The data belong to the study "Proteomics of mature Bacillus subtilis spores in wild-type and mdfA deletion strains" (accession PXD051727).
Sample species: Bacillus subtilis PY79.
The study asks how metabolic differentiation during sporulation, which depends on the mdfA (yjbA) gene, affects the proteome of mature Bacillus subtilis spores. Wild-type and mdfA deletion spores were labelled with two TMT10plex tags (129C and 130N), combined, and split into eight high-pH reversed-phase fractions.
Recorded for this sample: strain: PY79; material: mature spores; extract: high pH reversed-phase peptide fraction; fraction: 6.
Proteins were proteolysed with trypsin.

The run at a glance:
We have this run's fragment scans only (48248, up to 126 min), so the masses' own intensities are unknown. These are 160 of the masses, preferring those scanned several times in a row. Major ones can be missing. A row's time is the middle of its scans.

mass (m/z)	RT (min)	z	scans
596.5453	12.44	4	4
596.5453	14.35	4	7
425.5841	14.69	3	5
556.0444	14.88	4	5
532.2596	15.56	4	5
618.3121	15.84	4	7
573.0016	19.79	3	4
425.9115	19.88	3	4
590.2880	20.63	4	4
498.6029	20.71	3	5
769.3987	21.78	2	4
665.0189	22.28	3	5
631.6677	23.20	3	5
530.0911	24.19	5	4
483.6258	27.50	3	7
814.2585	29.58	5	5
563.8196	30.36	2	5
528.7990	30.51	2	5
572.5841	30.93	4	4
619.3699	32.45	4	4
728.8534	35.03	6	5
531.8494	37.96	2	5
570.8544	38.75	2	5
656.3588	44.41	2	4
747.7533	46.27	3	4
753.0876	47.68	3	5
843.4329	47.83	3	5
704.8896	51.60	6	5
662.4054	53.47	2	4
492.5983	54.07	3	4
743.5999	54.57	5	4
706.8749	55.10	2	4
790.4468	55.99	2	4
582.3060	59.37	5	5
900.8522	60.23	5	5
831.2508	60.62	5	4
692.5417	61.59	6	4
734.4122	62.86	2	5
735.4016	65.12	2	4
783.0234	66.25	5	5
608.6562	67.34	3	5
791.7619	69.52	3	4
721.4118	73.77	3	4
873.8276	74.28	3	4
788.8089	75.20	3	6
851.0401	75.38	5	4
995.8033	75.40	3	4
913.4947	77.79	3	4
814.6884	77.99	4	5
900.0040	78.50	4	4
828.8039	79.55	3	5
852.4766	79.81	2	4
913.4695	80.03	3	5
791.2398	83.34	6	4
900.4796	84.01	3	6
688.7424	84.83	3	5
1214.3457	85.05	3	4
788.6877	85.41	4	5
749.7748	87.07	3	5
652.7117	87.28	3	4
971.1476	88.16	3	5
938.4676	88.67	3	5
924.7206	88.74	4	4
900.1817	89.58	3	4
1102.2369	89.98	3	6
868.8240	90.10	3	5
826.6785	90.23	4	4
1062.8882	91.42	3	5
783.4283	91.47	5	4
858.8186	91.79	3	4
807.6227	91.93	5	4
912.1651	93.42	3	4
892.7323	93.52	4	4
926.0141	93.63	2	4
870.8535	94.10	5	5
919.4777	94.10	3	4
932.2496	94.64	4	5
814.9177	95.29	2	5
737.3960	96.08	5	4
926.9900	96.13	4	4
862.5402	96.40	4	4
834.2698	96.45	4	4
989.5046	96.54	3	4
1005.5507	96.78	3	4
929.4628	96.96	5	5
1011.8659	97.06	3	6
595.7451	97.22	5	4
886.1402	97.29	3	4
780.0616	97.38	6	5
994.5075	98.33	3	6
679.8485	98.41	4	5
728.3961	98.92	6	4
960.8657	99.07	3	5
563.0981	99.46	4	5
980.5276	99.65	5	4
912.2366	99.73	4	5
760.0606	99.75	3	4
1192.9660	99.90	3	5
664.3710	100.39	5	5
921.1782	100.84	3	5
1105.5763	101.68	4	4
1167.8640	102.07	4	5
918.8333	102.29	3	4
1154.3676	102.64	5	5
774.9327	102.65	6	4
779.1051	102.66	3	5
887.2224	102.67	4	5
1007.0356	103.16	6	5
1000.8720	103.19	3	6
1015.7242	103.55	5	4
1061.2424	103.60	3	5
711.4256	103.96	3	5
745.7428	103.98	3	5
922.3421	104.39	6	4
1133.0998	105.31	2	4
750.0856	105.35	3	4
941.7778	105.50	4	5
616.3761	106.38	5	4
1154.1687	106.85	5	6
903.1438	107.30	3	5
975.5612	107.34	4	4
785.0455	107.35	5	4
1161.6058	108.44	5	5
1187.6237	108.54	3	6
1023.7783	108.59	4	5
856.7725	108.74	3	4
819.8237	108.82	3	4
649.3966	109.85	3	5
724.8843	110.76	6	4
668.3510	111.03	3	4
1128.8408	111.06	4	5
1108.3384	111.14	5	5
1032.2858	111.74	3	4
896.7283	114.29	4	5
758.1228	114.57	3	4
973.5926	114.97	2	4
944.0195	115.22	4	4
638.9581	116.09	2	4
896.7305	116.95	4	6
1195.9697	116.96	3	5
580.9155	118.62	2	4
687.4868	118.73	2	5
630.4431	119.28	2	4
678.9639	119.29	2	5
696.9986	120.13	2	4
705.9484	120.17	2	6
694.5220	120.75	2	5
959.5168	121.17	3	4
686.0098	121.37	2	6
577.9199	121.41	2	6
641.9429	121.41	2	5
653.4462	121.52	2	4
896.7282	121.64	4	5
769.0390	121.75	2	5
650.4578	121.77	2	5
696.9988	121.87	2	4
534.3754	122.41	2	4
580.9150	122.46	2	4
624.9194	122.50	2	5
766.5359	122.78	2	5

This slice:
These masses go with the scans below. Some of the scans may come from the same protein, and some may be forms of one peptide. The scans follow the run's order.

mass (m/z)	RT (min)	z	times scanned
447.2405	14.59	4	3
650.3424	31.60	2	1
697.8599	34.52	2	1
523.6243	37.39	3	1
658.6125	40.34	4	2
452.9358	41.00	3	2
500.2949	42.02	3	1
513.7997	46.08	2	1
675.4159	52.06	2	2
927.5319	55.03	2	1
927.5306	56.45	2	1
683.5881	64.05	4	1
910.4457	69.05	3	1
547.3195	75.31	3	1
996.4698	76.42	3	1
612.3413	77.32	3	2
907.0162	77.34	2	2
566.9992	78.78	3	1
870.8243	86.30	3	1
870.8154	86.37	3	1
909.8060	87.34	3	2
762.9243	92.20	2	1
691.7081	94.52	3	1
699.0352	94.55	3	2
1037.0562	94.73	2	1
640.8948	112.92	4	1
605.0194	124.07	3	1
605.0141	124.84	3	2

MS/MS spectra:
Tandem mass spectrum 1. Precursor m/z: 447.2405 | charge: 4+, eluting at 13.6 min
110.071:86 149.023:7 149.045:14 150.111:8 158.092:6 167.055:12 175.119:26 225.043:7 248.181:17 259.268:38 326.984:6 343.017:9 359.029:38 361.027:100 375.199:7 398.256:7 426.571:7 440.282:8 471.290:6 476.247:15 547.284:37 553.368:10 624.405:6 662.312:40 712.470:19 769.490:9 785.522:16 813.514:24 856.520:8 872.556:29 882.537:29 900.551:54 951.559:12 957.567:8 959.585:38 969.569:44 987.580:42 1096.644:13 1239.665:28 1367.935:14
Rank 1: none found

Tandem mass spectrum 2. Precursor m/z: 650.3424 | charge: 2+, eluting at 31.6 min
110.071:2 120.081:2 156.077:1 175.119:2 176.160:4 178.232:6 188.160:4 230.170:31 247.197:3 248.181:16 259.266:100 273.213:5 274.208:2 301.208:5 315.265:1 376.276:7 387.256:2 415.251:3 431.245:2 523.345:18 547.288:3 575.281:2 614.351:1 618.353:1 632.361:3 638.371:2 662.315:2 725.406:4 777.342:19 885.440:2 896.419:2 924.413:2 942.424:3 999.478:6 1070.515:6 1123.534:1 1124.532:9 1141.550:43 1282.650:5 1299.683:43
Rank 1: (+229.16)-ANC(+57.02)SDFK(+229.16)
Confidence: 99%
Protein: Cell wall hydrolase CwlJ (cwlJ, P42249)
Identified fragments: {"imm(F)": 120.081, "intact tag": 230.170, "a1": 273.213, "b1": 301.208, "y1": 376.276, "a2": 387.256, "b2": 415.251, "y2": 523.345, "a3": 547.288, "b3": 575.281, "y3": 638.371, "b4": 662.315, "y4": 725.406, "b5": 777.342, "y5": 885.440, "a6": 896.419, "b6": 924.413, "y6": 999.478, "precursor": 1299.683}

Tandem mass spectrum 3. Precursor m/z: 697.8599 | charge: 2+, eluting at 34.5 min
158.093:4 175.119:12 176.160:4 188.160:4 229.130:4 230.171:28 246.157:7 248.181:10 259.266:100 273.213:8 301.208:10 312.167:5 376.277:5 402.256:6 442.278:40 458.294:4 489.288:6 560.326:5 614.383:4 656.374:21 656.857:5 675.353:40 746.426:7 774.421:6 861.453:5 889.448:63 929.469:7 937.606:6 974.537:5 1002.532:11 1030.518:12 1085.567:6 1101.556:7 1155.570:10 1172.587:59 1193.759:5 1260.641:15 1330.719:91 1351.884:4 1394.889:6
Rank 1: (+229.16)-ATSADVDLM(+15.99)AR
Confidence: 99%
Protein: Cell wall hydrolase CwlJ (cwlJ, P42249)
Identified fragments: {"y1-NH3": 158.093, "y1": 175.119, "y2-NH3": 229.130, "intact tag": 230.171, "y2": 246.157, "a1": 273.213, "b1": 301.208, "b2": 402.256, "y4-CH4SO": 442.278, "b3": 489.288, "b4": 560.326, "y6-CH4SO": 656.374, "b5": 675.353, "a6": 746.426, "b6": 774.421, "a7": 861.453, "b7": 889.448, "y9-CH4SO": 929.469, "a8": 974.537, "b8": 1002.532, "y10-CH4SO": 1030.518, "b9-CH4SO": 1085.567}

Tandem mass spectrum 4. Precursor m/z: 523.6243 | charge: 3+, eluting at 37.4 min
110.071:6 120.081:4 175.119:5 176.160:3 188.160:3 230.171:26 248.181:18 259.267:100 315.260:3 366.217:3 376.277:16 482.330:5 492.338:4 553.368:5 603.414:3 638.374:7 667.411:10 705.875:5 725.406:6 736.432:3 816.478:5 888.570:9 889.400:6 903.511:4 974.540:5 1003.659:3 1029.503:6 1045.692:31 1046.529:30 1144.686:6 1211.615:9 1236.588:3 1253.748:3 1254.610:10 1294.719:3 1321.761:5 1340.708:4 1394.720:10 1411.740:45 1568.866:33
Against scan 2, the neutral mass is about 269.18 Da heavier. Shared peaks include scan 2's y1, y3 and y4. Moved by the same mass: that scan's b5 to 1046.529 (b7 here).
Rank 1: (+229.16)-LRANC(+57.02)SDFK(+229.16)
Confidence: 99%
Protein: Cell wall hydrolase CwlJ (cwlJ, P42249)
Identified fragments: {"imm(F)": 120.081, "intact tag": 230.171, "a1": 315.260, "y1": 376.277, "b2-NH3": 482.330, "b3-NH3": 553.368, "y3": 638.374, "b4-NH3": 667.411, "y4": 725.406, "b7-NH3": 1029.503, "b7": 1046.529, "precursor": 1568.866}

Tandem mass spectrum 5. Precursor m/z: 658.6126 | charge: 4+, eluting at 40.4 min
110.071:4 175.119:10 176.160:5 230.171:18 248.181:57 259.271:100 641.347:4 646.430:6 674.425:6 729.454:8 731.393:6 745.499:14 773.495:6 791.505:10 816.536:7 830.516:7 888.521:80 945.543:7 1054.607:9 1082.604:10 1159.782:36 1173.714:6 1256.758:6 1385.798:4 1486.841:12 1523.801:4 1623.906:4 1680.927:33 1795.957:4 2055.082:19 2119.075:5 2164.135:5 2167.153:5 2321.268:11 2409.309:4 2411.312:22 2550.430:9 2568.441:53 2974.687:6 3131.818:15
Rank 1: no reliable match

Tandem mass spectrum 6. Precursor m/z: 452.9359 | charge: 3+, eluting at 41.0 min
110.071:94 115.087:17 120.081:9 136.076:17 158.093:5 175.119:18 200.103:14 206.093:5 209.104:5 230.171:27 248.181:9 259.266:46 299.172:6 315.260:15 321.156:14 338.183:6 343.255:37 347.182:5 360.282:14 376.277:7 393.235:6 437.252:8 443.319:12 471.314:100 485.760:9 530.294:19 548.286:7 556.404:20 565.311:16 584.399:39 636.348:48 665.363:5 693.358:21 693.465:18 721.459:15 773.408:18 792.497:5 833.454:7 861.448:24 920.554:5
Rank 1: (+229.16)-IQLHAQVYR
Confidence: 99%
Protein: Spore coat protein F (cotF, P23261)
Identified fragments: {"imm(H)": 110.071, "imm(Y)": 136.076, "y1-NH3": 158.093, "y1": 175.119, "AQ internal": 200.103, "HA internal": 209.104, "intact tag": 230.171, "AQV internal": 299.172, "a1": 315.260, "y2-NH3": 321.156, "y2": 338.183, "b1": 343.255, "y3": 437.252, "a2": 443.319, "b2": 471.314, "y4-NH3": 548.286, "a3": 556.404, "y4": 565.311, "b3": 584.399, "y5": 636.348, "a4": 693.465, "b4": 721.459, "y6": 773.408, "b5": 792.497, "b6": 920.554}

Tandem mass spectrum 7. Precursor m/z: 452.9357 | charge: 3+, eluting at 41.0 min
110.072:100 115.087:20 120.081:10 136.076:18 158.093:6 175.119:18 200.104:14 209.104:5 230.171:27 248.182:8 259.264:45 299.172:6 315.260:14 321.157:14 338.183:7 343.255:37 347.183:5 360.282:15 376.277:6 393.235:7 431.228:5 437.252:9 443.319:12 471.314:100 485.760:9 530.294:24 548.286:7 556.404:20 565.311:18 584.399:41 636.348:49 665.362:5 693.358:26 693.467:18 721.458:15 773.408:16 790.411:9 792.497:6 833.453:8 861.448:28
Same precursor as scan 6 and at about the same time. Recurring here: scan 6's b4, b5, y1, y2, y3, y4, y5 and y6.
Rank 1: (+229.16)-IQLHAQVYR
Confidence: 99%
Protein: Spore coat protein F (cotF, P23261)
Identified fragments: {"imm(H)": 110.072, "imm(Y)": 136.076, "y1-NH3": 158.093, "y1": 175.119, "AQ internal": 200.104, "HA internal": 209.104, "intact tag": 230.171, "AQV internal": 299.172, "a1": 315.260, "y2-NH3": 321.157, "y2": 338.183, "b1": 343.255, "y3": 437.252, "a2": 443.319, "b2": 471.314, "y4-NH3": 548.286, "a3": 556.404, "y4": 565.311, "b3": 584.399, "y5": 636.348, "a4": 693.467, "b4": 721.458, "y6": 773.408, "b5": 792.497}

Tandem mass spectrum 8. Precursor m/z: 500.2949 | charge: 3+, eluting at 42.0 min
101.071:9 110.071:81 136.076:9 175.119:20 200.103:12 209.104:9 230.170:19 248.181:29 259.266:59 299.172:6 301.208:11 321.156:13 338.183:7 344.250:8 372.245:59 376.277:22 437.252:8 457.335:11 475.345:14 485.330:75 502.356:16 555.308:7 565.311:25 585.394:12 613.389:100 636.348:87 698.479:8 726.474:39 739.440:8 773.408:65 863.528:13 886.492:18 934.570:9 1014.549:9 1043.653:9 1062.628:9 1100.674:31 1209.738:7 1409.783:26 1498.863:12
Compared with scan 6, the neutral mass is about 142.08 Da heavier. Shared peaks include scan 6's y1, y2, y3, y4, y5 and y6. Shifted by that mass: that scan's b1 to 485.330 (b3 here), b2 to 613.389 (b4 here), b3 to 726.474 (b5 here), b4 to 863.528 (b6 here), b5 to 934.570 (b7 here).
Rank 1: (+229.16)-AAIQLHAQVYR
Confidence: 99%
Protein: Spore coat protein F (cotF, P23261)
Identified fragments: {"imm(Q)": 101.071, "imm(H)": 110.071, "imm(Y)": 136.076, "y1": 175.119, "AQ internal": 200.103, "HA internal": 209.104, "intact tag": 230.170, "AQV internal": 299.172, "b1": 301.208, "y2-NH3": 321.156, "y2": 338.183, "a2": 344.250, "b2": 372.245, "y3": 437.252, "a3": 457.335, "b3": 485.330, "y4": 565.311, "a4": 585.394, "b4": 613.389, "y5": 636.348, "a5": 698.479, "b5": 726.474, "y6": 773.408, "b6": 863.528, "y7": 886.492, "b7": 934.570, "y8": 1014.549, "b8": 1062.628, "precursor": 1498.863}

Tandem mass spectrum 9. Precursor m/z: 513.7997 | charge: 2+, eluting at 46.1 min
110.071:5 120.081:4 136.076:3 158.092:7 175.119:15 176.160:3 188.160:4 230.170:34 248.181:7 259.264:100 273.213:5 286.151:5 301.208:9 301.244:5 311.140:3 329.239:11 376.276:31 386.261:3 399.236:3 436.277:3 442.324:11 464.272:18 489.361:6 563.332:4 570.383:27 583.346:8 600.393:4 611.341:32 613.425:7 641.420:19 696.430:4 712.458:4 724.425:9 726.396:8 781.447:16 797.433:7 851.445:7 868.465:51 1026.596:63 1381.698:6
Rank 1: (+229.16)-AYFIGAR
Confidence: 99%
Protein: Beta-galactosidase GanA (ganA, O07012)
Identified fragments: {"imm(F)": 120.081, "imm(Y)": 136.076, "y1-NH3": 158.092, "y1": 175.119, "intact tag": 230.170, "a1": 273.213, "y3-NH3": 286.151, "b1": 301.208, "y4-NH3": 399.236, "a2": 436.277, "b2": 464.272, "y5": 563.332, "a3": 583.346, "b3": 611.341, "a4": 696.430, "b4": 724.425, "y6": 726.396, "b5": 781.447, "precursor": 1026.596}

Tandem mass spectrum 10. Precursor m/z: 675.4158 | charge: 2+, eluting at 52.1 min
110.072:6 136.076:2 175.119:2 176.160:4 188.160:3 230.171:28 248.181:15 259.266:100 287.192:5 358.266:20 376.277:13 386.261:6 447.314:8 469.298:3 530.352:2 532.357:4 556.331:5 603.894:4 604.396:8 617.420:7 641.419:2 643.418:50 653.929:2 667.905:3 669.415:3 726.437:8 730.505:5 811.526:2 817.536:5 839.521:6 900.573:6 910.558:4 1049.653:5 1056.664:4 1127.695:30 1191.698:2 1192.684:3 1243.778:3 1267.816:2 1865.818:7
Rank 1: (+229.16)-IQTMSLAK(+229.16)
Confidence: 40%
Alternative assignments: (+229.16)-IFENGIAK(+229.16), 15%
Protein: Purine biosynthesis transcriptional repressor PurR (purR, P37551), if the peptide is right
Identified fragments for the leading candidate: {"intact tag": 230.171, "y1-H2O": 358.266, "y1": 376.277, "y2": 447.314}

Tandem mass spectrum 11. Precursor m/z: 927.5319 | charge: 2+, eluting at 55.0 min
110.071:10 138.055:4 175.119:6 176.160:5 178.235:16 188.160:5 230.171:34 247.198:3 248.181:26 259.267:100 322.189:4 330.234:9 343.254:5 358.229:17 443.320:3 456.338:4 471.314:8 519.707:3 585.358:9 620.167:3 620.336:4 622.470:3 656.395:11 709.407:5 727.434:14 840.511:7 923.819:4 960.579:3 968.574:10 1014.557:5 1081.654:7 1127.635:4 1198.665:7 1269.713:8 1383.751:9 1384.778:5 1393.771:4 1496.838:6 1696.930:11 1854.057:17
Against scan 8, the neutral mass is about 355.19 Da heavier. Recurring here: scan 8's y1 and y8. Shifted by that mass: scan 8's b1 to 656.395 (b4 here), b2 to 727.434 (b5 here), b3 to 840.511 (b6 here), b4 to 968.574 (b7 here), b5 to 1081.654 (b8 here).
Rank 1: (+229.16)-QLNAAIQLHAQVYR
Confidence: 99%
Protein: Spore coat protein F (cotF, P23261)
Identified fragments: {"imm(H)": 110.071, "y1": 175.119, "intact tag": 230.171, "LHA internal": 322.189, "a1": 330.234, "b1": 358.229, "a2": 443.320, "b2": 471.314, "b3": 585.358, "b4": 656.395, "b11++": 709.407, "b5": 727.434, "b6": 840.511, "b7": 968.574, "y8": 1014.557, "b8": 1081.654, "y9": 1127.635, "y10": 1198.665, "y11": 1269.713, "y12": 1383.751, "y13": 1496.838, "precursor": 1854.057}

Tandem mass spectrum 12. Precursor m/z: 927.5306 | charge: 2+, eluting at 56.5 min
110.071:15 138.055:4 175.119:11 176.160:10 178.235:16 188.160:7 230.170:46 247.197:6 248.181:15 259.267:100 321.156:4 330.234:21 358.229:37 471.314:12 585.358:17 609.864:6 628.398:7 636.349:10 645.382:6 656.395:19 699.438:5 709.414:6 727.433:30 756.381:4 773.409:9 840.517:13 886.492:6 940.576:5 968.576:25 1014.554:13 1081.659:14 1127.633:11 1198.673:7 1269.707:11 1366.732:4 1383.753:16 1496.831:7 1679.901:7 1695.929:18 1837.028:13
Same precursor as scan 11. Shared peaks include scan 11's b11++, y1, y8, y9, y10, y11, y12 and y13.
Rank 1: (+229.16)-QLNAAIQLHAQVYR
Confidence: 99%
Protein: Spore coat protein F (cotF, P23261)
Identified fragments: {"imm(H)": 110.071, "y1": 175.119, "intact tag": 230.170, "y2-NH3": 321.156, "a1": 330.234, "b1": 358.229, "b2": 471.314, "b3": 585.358, "b9++": 609.864, "a4": 628.398, "y5": 636.349, "b10++": 645.382, "b4": 656.395, "a5": 699.438, "b11++": 709.414, "b5": 727.433, "y6-NH3": 756.381, "y6": 773.409, "b6": 840.517, "y7": 886.492, "a7": 940.576, "b7": 968.576, "y8": 1014.554, "b8": 1081.659, "y9": 1127.633, "y10": 1198.673, "y11": 1269.707, "y12-NH3": 1366.732, "y12": 1383.753, "y13": 1496.831}

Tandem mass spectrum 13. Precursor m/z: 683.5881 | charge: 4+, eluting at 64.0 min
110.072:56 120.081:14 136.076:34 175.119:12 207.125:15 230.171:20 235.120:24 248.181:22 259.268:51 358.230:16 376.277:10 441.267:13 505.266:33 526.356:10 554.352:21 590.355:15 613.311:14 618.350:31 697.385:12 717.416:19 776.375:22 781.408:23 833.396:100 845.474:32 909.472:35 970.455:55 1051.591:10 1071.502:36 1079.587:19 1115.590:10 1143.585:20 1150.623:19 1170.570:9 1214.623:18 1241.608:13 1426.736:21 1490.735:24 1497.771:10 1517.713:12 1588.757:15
Rank 1: (+229.16)-QM(+15.99)IYQPHAFEAVTHGYFYQR
Confidence: 99%
Protein: Cell wall hydrolase CwlJ (cwlJ, P42249)
Identified fragments: {"imm(H)": 110.072, "imm(F)": 120.081, "imm(Y)": 136.076, "y1": 175.119, "PH-CO internal": 207.125, "intact tag": 230.171, "PH internal": 235.120, "b1": 358.230, "b2-CH4SO": 441.267, "b2": 505.266, "b3-CH4SO": 554.352, "a3": 590.355, "y4": 613.311, "b3": 618.350, "b4-CH4SO": 717.416, "y5": 776.375, "b4": 781.408, "y6": 833.396, "b5-CH4SO": 845.474, "b5": 909.472, "y7": 970.455, "y8": 1071.502, "b7-CH4SO": 1079.587, "a7": 1115.590, "b7": 1143.585, "b8-CH4SO": 1150.623, "y9": 1170.570, "b8": 1214.623, "y10": 1241.608, "b10-CH4SO": 1426.736, "b10": 1490.735, "b11-CH4SO": 1497.771, "y12": 1517.713, "y13": 1588.757}

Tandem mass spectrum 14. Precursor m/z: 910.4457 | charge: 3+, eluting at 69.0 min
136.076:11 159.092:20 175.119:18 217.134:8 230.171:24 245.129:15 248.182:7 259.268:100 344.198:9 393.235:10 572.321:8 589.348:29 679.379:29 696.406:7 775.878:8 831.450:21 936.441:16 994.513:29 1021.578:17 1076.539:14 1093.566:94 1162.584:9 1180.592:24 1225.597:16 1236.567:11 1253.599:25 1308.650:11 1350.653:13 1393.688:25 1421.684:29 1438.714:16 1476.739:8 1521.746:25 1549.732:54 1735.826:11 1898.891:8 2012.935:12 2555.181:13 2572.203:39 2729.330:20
Rank 1: (+229.16)-YFRPQGDC(+57.02)PAQWYNQPFVAR
Confidence: 99%
Protein: Cell wall hydrolase CwlJ (cwlJ, P42249)
Identified fragments: {"imm(Y)": 136.076, "imm(W)": 159.092, "y1": 175.119, "PF-CO internal": 217.134, "intact tag": 230.171, "PF internal": 245.129, "PFV internal": 344.198, "b1": 393.235, "y5-NH3": 572.321, "y5": 589.348, "b3-NH3": 679.379, "b3": 696.406, "y7": 831.450, "y8": 994.513, "b7-NH3": 1076.539, "b7": 1093.566, "y9": 1180.592, "a8": 1225.597, "b8-NH3": 1236.567, "b8": 1253.599, "y10": 1308.650, "b9": 1350.653, "a10": 1393.688, "b10": 1421.684, "y12": 1476.739, "b12": 1735.826, "b13": 1898.891, "b14": 2012.935, "precursor": 2729.330}

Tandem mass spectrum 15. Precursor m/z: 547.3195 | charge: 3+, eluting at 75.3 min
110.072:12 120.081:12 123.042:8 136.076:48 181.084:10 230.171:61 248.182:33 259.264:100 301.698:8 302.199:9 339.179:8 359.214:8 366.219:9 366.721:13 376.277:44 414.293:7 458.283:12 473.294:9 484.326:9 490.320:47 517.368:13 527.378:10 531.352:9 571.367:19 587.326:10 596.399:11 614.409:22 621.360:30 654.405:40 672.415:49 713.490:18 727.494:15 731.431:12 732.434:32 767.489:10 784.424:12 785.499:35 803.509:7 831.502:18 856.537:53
Rank 1: (+229.16)-EVLTLAYMNK(+229.16)
Confidence: 99%
Protein: Histidine biosynthesis bifunctional protein HisIE (hisI, O34912)
Identified fragments: {"imm(Y)": 136.076, "intact tag": 230.171, "b1": 359.214, "y1": 376.277, "b2": 458.283, "y2-NH3": 473.294, "y2": 490.320, "b3": 571.367, "y3": 621.360, "b4-H2O": 654.405, "b4": 672.415, "b5-H2O": 767.489, "y4": 784.424, "b5": 785.499, "b6": 856.537}

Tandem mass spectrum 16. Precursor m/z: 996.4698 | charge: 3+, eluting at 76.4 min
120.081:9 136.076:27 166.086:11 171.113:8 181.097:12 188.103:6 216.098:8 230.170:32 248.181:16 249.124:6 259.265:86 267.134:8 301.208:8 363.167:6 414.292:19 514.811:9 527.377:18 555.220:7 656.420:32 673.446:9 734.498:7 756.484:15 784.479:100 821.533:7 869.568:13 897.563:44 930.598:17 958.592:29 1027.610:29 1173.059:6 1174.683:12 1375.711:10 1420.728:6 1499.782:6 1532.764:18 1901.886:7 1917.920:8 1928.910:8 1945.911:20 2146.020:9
Rank 1: (+229.16)-FK(+229.16)SHCFYQPTAETCENVYNTF
Confidence: 90%
Protein: Cell wall hydrolase CwlJ (cwlJ, P42249)
Identified fragments: {"imm(F)": 120.081, "imm(Y)": 136.076, "y1": 166.086, "intact tag": 230.170, "y2-H2O": 249.124, "y2": 267.134, "y3-H2O": 363.167, "b2": 734.498, "b3": 821.533, "a4": 930.598, "b4": 958.592, "b16++": 1173.059, "b8": 1499.782}

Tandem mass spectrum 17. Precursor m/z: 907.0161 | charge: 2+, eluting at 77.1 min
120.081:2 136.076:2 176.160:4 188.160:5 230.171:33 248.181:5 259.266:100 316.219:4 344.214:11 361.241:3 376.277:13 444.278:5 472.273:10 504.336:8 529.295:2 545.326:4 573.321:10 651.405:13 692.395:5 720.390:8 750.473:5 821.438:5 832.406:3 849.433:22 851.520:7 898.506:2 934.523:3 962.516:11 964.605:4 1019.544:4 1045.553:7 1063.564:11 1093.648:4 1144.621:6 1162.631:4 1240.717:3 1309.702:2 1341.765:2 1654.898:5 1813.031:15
Rank 1: (+229.16)-NQTFELTVFQK(+229.16)
Confidence: 99%
Protein: Uncharacterized protein YkuJ (ykuJ, O34588)
Identified fragments: {"imm(F)": 120.081, "intact tag": 230.171, "a1": 316.219, "b1": 344.214, "y1": 376.277, "a2": 444.278, "b2": 472.273, "y2": 504.336, "a3": 545.326, "b3": 573.321, "y3": 651.405, "a4": 692.395, "b4": 720.390, "y4": 750.473, "a5": 821.438, "b5-NH3": 832.406, "b5": 849.433, "y5": 851.520, "precursor-NH3++": 898.506, "a6": 934.523, "b6": 962.516, "y6": 964.605, "b7-H2O": 1045.553, "b7": 1063.564, "y7": 1093.648, "b8-H2O": 1144.621, "b8": 1162.631, "y8": 1240.717, "b9": 1309.702, "y9": 1341.765, "precursor": 1813.031}

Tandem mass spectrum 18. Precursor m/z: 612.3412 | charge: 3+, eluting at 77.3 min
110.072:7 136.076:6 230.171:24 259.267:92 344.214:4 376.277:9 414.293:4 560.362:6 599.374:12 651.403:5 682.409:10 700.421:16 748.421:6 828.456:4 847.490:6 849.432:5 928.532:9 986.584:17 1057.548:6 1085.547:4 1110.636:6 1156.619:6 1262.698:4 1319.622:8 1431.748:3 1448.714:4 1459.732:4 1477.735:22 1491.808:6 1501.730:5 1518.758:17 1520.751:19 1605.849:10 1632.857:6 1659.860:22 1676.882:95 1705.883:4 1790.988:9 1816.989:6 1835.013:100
Rank 1: not identified

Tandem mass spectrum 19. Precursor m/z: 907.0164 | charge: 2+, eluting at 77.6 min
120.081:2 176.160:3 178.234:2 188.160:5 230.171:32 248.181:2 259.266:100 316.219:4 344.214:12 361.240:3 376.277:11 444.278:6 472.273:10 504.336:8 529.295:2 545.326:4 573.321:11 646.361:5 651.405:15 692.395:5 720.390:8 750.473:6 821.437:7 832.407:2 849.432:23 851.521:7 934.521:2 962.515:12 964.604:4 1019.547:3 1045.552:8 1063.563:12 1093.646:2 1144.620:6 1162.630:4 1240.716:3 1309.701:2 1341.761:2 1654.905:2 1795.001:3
Same precursor as scan 17. The peaks in common include that scan's y2, y3, y4, y5, y6, y7, y8 and y9.
Rank 1: (+229.16)-NQTFELTVFQK(+229.16)
Confidence: 99%
Protein: Uncharacterized protein YkuJ (ykuJ, O34588)
Identified fragments: {"imm(F)": 120.081, "intact tag": 230.171, "a1": 316.219, "b1": 344.214, "y1": 376.277, "a2": 444.278, "b2": 472.273, "y2": 504.336, "a3": 545.326, "b3": 573.321, "y3": 651.405, "a4": 692.395, "b4": 720.390, "y4": 750.473, "a5": 821.437, "b5-NH3": 832.407, "b5": 849.432, "y5": 851.521, "a6": 934.521, "b6": 962.515, "y6": 964.604, "b7-H2O": 1045.552, "b7": 1063.563, "y7": 1093.646, "b8-H2O": 1144.620, "b8": 1162.630, "y8": 1240.716, "b9": 1309.701, "y9": 1341.761}

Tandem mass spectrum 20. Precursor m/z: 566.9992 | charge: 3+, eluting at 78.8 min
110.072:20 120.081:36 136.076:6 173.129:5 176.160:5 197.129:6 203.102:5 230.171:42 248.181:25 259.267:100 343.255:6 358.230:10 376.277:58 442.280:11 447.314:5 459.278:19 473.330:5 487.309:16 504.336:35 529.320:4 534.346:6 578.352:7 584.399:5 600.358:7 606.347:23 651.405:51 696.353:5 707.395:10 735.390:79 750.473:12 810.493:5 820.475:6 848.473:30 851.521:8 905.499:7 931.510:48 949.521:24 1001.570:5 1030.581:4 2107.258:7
Relative to scan 17, this peptide measures about 114.04 Da lighter. Recurring here: scan 17's y1, y2, y3, y4 and y5. Shifted by that mass: that scan's b2 to 358.230 (b1 here), b3 to 459.278 (b2 here), b4 to 606.347 (b3 here), b5 to 735.390 (b4 here), b6 to 848.473 (b5 here).
Rank 1: (+229.16)-QTFELTVFQK(+229.16)
Confidence: 99%
Protein: Uncharacterized protein YkuJ (ykuJ, O34588)
Identified fragments: {"imm(F)": 120.081, "intact tag": 230.171, "b1": 358.230, "y1": 376.277, "b2": 459.278, "y2-NH3": 487.309, "y2": 504.336, "a3": 578.352, "b3": 606.347, "y3": 651.405, "a4": 707.395, "b4": 735.390, "y4": 750.473, "a5": 820.475, "b5": 848.473, "y5": 851.521, "b6-H2O": 931.510, "b6": 949.521, "b7-H2O": 1030.581}

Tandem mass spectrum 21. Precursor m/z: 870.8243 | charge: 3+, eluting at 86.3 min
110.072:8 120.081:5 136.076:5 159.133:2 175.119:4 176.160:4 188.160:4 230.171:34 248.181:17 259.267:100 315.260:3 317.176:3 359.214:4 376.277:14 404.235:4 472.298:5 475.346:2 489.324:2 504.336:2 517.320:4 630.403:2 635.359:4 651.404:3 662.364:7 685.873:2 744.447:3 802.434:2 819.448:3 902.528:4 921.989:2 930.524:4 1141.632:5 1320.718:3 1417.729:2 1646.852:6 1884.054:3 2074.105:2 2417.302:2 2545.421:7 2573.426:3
Against scan 19, the neutral mass is about 797.43 Da heavier. Recurring here: scan 19's y1, y2 and y3. Moved by the same mass: that scan's b1 to 1141.632 (b5 here), b5 to 1646.852 (b9 here).
Rank 1: (+229.16)-YFEK(+229.16)N(+0.98)QTFELTVFQK(+229.16)
Confidence: 85%
Protein: Uncharacterized protein YkuJ (ykuJ, O34588)
Identified fragments: {"imm(F)": 120.081, "imm(Y)": 136.076, "intact tag": 230.171, "y1": 376.277, "y2": 504.336, "y3": 651.404, "b7++": 685.873, "b11-H2O++": 921.989, "b5": 1141.632, "b9": 1646.852}

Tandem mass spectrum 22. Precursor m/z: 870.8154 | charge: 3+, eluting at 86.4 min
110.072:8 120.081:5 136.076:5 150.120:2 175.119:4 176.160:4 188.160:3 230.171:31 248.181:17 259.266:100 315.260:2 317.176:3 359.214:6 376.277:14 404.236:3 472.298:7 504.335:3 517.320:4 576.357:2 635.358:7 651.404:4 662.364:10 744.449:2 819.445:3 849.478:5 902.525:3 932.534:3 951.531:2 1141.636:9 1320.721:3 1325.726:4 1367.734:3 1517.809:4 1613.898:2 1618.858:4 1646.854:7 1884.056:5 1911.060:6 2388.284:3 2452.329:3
The same precursor as scan 21 and at about the same time. The peaks in common include that scan's b5, b9, y1, y2 and y3.
Rank 1: (+229.16)-YFEK(+229.16)N(+0.98)QTFELTVFQK(+229.16)
Confidence: 95%
Protein: Uncharacterized protein YkuJ (ykuJ, O34588)
Identified fragments: {"imm(F)": 120.081, "imm(Y)": 136.076, "intact tag": 230.171, "y1": 376.277, "y2": 504.335, "y3": 651.404, "b5": 1141.636, "b8": 1517.809, "a9": 1618.858, "b9": 1646.854}

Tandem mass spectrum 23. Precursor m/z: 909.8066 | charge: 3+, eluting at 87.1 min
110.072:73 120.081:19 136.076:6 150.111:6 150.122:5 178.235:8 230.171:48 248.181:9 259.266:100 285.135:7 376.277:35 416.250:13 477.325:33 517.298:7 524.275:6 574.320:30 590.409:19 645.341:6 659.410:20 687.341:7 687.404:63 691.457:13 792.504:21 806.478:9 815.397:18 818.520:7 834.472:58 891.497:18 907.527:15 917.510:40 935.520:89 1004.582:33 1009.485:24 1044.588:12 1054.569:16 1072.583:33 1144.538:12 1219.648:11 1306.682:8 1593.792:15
Rank 1: (+229.16)-WTGIFTHFSTADEPDTTLTK(+229.16) at M+1
Confidence: 90%
Protein: Alanine racemase 2 (alr2, P94494)
Identified fragments: {"imm(H)": 110.072, "imm(F)": 120.081, "intact tag": 230.171, "HF internal": 285.135, "y1": 376.277, "b1": 416.250, "y2": 477.325, "b2": 517.298, "b3": 574.320, "y3": 590.409, "a4": 659.410, "b4": 687.404, "y4": 691.457, "y5": 792.504, "a5": 806.478, "b5": 834.472, "y6": 907.527, "b6-H2O": 917.510, "b6": 935.520, "y7": 1004.582, "b16-H2O++": 1009.485, "a7": 1044.588, "b7-H2O": 1054.569, "b7": 1072.583, "b8": 1219.648, "b9": 1306.682, "b12": 1593.792}

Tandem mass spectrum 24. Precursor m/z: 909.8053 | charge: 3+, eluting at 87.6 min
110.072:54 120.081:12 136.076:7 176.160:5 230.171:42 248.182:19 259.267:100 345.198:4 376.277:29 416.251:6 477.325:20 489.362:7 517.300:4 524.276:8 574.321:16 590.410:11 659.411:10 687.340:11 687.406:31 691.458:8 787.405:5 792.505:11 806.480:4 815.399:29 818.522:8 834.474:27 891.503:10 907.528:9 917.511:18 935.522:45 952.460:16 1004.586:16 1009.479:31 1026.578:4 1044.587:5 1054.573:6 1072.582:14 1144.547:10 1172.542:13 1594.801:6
Rank 1: (+229.16)-YMYQHGYYPSYNLSELLK(+229.16)
Confidence: 98%
Protein: Spore coat protein F (cotF, P23261)
Identified fragments: {"imm(H)": 110.072, "imm(Y)": 136.076, "intact tag": 230.171, "y1": 376.277, "y2": 489.362, "b2": 524.276, "b3": 687.340, "a4": 787.405, "b4": 815.399, "y5": 818.522, "b5": 952.460, "b6": 1009.479, "a7": 1144.547, "b7": 1172.542}
Likely also present: (+229.16)-WTGIFTHFSTADEPDTTLTK(+229.16) [z=3] - y2 477.325, b2 517.300, b3 574.321, y3 590.410, b4 687.406, y4 691.458, y5 792.505, b5 834.474, y6 907.528, b6 935.522, y7 1004.586, b7 1072.582

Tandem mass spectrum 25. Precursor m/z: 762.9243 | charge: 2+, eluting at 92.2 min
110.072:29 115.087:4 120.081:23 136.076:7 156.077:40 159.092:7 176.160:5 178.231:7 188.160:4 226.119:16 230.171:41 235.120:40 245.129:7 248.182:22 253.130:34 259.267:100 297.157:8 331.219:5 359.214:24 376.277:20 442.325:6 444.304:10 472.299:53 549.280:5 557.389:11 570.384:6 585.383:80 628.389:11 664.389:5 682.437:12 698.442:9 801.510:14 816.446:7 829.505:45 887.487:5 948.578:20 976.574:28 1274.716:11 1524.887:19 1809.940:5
Rank 1: (+229.16)-ELLPFFPQAPH
Confidence: 99%
Protein: Spore coat protein F (cotF, P23261)
Identified fragments: {"imm(H)": 110.072, "imm(F)": 120.081, "y1": 156.077, "PQ internal": 226.119, "intact tag": 230.171, "y2-H2O": 235.120, "PF internal": 245.129, "y2": 253.130, "PQA internal": 297.157, "a1": 331.219, "b1": 359.214, "a2": 444.304, "b2": 472.299, "y5": 549.280, "a3": 557.389, "b3": 585.383, "b4": 682.437, "a5": 801.510, "b5": 829.505, "a6": 948.578, "b6": 976.574}

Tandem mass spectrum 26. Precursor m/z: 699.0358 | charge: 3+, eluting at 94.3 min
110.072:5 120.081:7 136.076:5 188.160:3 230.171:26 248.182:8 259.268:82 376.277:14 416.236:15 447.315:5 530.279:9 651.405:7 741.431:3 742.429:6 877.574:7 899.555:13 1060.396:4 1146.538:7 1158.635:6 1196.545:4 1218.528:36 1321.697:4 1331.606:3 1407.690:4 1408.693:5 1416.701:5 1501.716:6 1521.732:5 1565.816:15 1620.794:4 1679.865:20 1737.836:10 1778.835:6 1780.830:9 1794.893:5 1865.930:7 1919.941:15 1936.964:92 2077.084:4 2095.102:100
Rank 1: (+229.16)-ADNPFYSGDLLGFAK(+229.16) + a sodium ion in place of a proton (+21.982 Da) (site open)
Confidence: 90%
Protein: Spore coat protein F (cotF, P23261)
Identified fragments: {"imm(F)": 120.081, "imm(Y)": 136.076, "intact tag": 230.171, "y1": 376.277, "b2": 416.236, "y2": 447.315, "b3": 530.279, "y4": 651.405, "y6": 877.574, "y9": 1158.635, "b9": 1218.528, "y10": 1321.697, "b10": 1331.606, "b12": 1501.716, "y12": 1565.816, "y13": 1679.865, "y14": 1794.893, "precursor": 2095.102}

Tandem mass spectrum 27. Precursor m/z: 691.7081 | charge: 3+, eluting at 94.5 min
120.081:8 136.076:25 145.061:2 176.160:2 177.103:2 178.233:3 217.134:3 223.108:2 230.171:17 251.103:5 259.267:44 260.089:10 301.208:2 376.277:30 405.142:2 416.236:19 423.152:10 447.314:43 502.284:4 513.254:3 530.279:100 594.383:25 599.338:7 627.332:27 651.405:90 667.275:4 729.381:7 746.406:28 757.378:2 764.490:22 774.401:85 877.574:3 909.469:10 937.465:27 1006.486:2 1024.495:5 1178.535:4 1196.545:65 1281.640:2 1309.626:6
Against scan 26, the neutral mass is about 21.98 Da lighter. Shared peaks include scan 26's b2, b3, y1, y2, y4 and y6. Shifted by that mass: scan 26's b9 to 1196.545, b10 to 1309.626.
Rank 1: (+229.16)-ADNPFYSGDLLGFAK(+229.16)
Confidence: 99%
Protein: Spore coat protein F (cotF, P23261)
Identified fragments: {"imm(F)": 120.081, "imm(Y)": 136.076, "SG internal": 145.061, "YS-CO internal": 223.108, "intact tag": 230.171, "YS internal": 251.103, "SGD internal": 260.089, "b1": 301.208, "y1": 376.277, "b2": 416.236, "YSGD internal": 423.152, "y2": 447.314, "a3": 502.284, "b3-NH3": 513.254, "b3": 530.279, "y3": 594.383, "a4": 599.338, "b4": 627.332, "y4": 651.405, "PFYSGD internal": 667.275, "a5": 746.406, "b5-NH3": 757.378, "y5": 764.490, "b5": 774.401, "y6": 877.574, "a6": 909.469, "b6": 937.465, "b7-H2O": 1006.486, "b7": 1024.495, "b9-H2O": 1178.535, "b9": 1196.545, "a10": 1281.640, "b10": 1309.626}

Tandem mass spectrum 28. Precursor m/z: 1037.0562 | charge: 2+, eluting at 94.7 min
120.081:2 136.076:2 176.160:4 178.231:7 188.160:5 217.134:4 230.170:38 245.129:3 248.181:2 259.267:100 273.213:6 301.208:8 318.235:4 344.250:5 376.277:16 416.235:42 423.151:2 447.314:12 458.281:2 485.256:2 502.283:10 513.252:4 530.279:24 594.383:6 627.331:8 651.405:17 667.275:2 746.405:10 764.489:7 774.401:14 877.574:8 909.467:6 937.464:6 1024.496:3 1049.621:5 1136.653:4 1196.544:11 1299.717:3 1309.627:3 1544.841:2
The same neutral mass as scan 27, in a different charge state and at about the same time. Shared peaks include that scan's b9, b10, y1, y2, y3, y4, y5 and y6.
Rank 1: (+229.16)-ADNPFYSGDLLGFAK(+229.16)
Confidence: 99%
Protein: Spore coat protein F (cotF, P23261)
Identified fragments: {"imm(F)": 120.081, "imm(Y)": 136.076, "PF-CO internal": 217.134, "intact tag": 230.170, "PF internal": 245.129, "a1": 273.213, "b1": 301.208, "y1": 376.277, "b2": 416.235, "YSGD internal": 423.151, "y2": 447.314, "a3": 502.283, "b3-NH3": 513.252, "b3": 530.279, "y3": 594.383, "b4": 627.331, "y4": 651.405, "PFYSGD internal": 667.275, "a5": 746.405, "y5": 764.489, "b5": 774.401, "y6": 877.574, "a6": 909.467, "b6": 937.464, "b7": 1024.496, "y8": 1049.621, "y9": 1136.653, "b9": 1196.544, "y10": 1299.717, "b10": 1309.627}

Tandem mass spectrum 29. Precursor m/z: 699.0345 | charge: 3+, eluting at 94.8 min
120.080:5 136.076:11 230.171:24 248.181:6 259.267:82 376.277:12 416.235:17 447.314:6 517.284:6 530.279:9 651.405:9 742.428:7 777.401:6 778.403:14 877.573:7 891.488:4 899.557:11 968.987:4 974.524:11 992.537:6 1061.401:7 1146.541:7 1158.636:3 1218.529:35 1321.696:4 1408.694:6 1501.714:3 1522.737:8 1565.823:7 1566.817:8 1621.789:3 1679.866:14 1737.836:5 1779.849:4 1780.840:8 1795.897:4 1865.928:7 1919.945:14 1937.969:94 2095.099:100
The same precursor as scan 26. Recurring here: that scan's y1, y2, y4, y6, y9, y10, y12 and y13.
Rank 1: (+229.16)-ADNPFYSGDLLGFAK(+229.16) + a sodium ion in place of a proton (+21.982 Da) (site open)
Confidence: 90%
Protein: Spore coat protein F (cotF, P23261)
Identified fragments: {"imm(F)": 120.080, "imm(Y)": 136.076, "intact tag": 230.171, "y1": 376.277, "b2": 416.235, "y2": 447.314, "b3": 530.279, "y4": 651.405, "y6": 877.573, "y9": 1158.636, "b9": 1218.529, "y10": 1321.696, "b12": 1501.714, "y12": 1565.823, "y12 isotope": 1566.817, "y13": 1679.866, "precursor": 2095.099}

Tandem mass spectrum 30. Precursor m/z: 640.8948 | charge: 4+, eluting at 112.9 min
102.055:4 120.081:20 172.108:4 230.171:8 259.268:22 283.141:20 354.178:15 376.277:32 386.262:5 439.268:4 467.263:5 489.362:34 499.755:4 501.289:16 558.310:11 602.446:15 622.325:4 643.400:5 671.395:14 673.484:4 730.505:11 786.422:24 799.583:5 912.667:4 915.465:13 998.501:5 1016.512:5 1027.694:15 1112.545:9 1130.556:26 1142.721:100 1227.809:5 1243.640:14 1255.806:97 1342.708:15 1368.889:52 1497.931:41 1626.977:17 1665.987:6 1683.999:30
Rank 1: (+229.16)-K(+229.16)IVLDDLIEEGFGALIK(+229.16)
Confidence: 99%
Protein: (R,R)-butanediol dehydrogenase (bdhA, O34788)
Identified fragments: {"imm(E)": 102.055, "imm(F)": 120.081, "intact tag": 230.171, "y1": 376.277, "y2": 489.362, "y3": 602.446, "y4": 673.484, "y5": 730.505, "b3": 799.583, "b4": 912.667, "b5": 1027.694, "b6": 1142.721, "a7": 1227.809, "b7": 1255.806, "b8": 1368.889, "b9": 1497.931, "b10": 1626.977, "b11-H2O": 1665.987, "b11": 1683.999}

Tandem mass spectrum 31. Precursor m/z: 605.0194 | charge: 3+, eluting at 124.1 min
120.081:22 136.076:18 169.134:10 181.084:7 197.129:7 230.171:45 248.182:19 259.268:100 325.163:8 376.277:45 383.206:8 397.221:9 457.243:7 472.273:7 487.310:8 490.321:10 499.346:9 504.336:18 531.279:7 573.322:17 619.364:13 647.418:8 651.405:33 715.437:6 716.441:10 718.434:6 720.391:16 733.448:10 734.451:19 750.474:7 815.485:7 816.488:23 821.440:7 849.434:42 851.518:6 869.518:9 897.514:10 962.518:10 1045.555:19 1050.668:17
The same neutral mass as scan 19, in a different charge state, but 46 min later. The peaks in common include scan 19's b4, b5, b6, y1, y2, y3, y4 and y5.
Rank 1: (+229.16)-NQTFELTVFQK(+229.16)
Confidence: 90%
Protein: Uncharacterized protein YkuJ (ykuJ, O34588)
Identified fragments: {"imm(F)": 120.081, "intact tag": 230.171, "y1": 376.277, "b2": 472.273, "y2-NH3": 487.310, "y2": 504.336, "b3": 573.322, "y3": 651.405, "b4": 720.391, "y4-NH3": 733.448, "y4": 750.474, "a5": 821.440, "b5": 849.434, "y5": 851.518, "b6": 962.518, "b7-H2O": 1045.555}

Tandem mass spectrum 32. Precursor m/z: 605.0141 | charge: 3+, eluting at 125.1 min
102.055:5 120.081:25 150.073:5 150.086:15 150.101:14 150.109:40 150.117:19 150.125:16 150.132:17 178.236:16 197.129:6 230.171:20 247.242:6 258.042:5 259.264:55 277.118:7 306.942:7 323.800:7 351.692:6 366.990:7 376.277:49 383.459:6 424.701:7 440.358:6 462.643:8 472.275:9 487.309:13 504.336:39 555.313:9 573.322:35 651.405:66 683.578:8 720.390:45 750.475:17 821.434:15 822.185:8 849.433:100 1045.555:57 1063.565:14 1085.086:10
Same neutral mass as scan 19, at another charge, but 48 min later. Recurring here: scan 19's b3, b4, b5, b7, y1, y2, y3 and y4.
Rank 1: (+229.16)-NQTFELTVFQK(+229.16)
Confidence: 99%
Protein: Uncharacterized protein YkuJ (ykuJ, O34588)
Identified fragments: {"imm(E)": 102.055, "imm(F)": 120.081, "intact tag": 230.171, "FE internal": 277.118, "y1": 376.277, "b2": 472.275, "y2-NH3": 487.309, "y2": 504.336, "b3-H2O": 555.313, "b3": 573.322, "y3": 651.405, "b4": 720.390, "y4": 750.475, "a5": 821.434, "b5": 849.433, "b7-H2O": 1045.555, "b7": 1063.565}

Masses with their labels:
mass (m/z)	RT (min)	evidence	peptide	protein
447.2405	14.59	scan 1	not assigned	-
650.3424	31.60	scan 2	(+229.16)-ANC(+57.02)SDFK(+229.16)	cwlJ
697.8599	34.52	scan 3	(+229.16)-ATSADVDLM(+15.99)AR	cwlJ
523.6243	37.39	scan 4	(+229.16)-LRANC(+57.02)SDFK(+229.16)	cwlJ
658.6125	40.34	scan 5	not assigned	-
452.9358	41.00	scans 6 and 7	(+229.16)-IQLHAQVYR	cotF
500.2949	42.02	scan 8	(+229.16)-AAIQLHAQVYR	cotF
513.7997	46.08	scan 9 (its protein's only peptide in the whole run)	(+229.16)-AYFIGAR	ganA (rests on one peptide)
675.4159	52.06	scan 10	(+229.16)-IQTMSLAK(+229.16) (only a guess)	purR, if the peptide is right
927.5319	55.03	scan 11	(+229.16)-QLNAAIQLHAQVYR	cotF
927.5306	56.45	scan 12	(+229.16)-QLNAAIQLHAQVYR	cotF
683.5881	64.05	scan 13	(+229.16)-QM(+15.99)IYQPHAFEAVTHGYFYQR	cwlJ
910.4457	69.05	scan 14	(+229.16)-YFRPQGDC(+57.02)PAQWYNQPFVAR	cwlJ
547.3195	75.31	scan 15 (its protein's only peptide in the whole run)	(+229.16)-EVLTLAYMNK(+229.16)	hisI (rests on one peptide)
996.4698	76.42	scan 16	(+229.16)-FK(+229.16)SHCFYQPTAETCENVYNTF	cwlJ
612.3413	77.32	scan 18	not assigned	-
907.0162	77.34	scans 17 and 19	(+229.16)-NQTFELTVFQK(+229.16)	ykuJ
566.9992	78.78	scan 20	(+229.16)-QTFELTVFQK(+229.16)	ykuJ
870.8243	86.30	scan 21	(+229.16)-YFEK(+229.16)N(+0.98)QTFELTVFQK(+229.16)	ykuJ
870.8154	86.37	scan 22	(+229.16)-YFEK(+229.16)N(+0.98)QTFELTVFQK(+229.16)	ykuJ
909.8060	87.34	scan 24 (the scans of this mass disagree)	(+229.16)-YMYQHGYYPSYNLSELLK(+229.16)	cotF
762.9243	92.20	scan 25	(+229.16)-ELLPFFPQAPH	cotF
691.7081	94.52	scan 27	(+229.16)-ADNPFYSGDLLGFAK(+229.16)	cotF
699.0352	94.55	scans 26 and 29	(+229.16)-ADNPFYSGDLLGFAK(+229.16) + a sodium ion in place of a proton (+21.982 Da) (site open)	cotF
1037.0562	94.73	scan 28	(+229.16)-ADNPFYSGDLLGFAK(+229.16)	cotF
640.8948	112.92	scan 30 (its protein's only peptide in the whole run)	(+229.16)-K(+229.16)IVLDDLIEEGFGALIK(+229.16)	bdhA (rests on one peptide)
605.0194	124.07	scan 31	(+229.16)-NQTFELTVFQK(+229.16)	ykuJ
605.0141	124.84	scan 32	(+229.16)-NQTFELTVFQK(+229.16)	ykuJ

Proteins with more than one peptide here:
- Scans 2, 3, 4, 13, 14 and 16: 6 peptides of Cell wall hydrolase CwlJ (cwlJ, P42249). These scans cover residues 6-16, 41-49, 56-75 and 102-142 of its 142 residues.
- Scans 6, 7, 8, 11, 12, 24, 25, 26, 27, 28 and 29: 6 peptides of Spore coat protein F (cotF, P23261). These scans cover residues 58-68, 77-91 and 116-147 of its 160 residues.
- Scans 17, 19, 20, 21, 22, 31 and 32: 3 peptides of Uncharacterized protein YkuJ (ykuJ, O34588). These scans cover residues 41-55 of its 79 residues.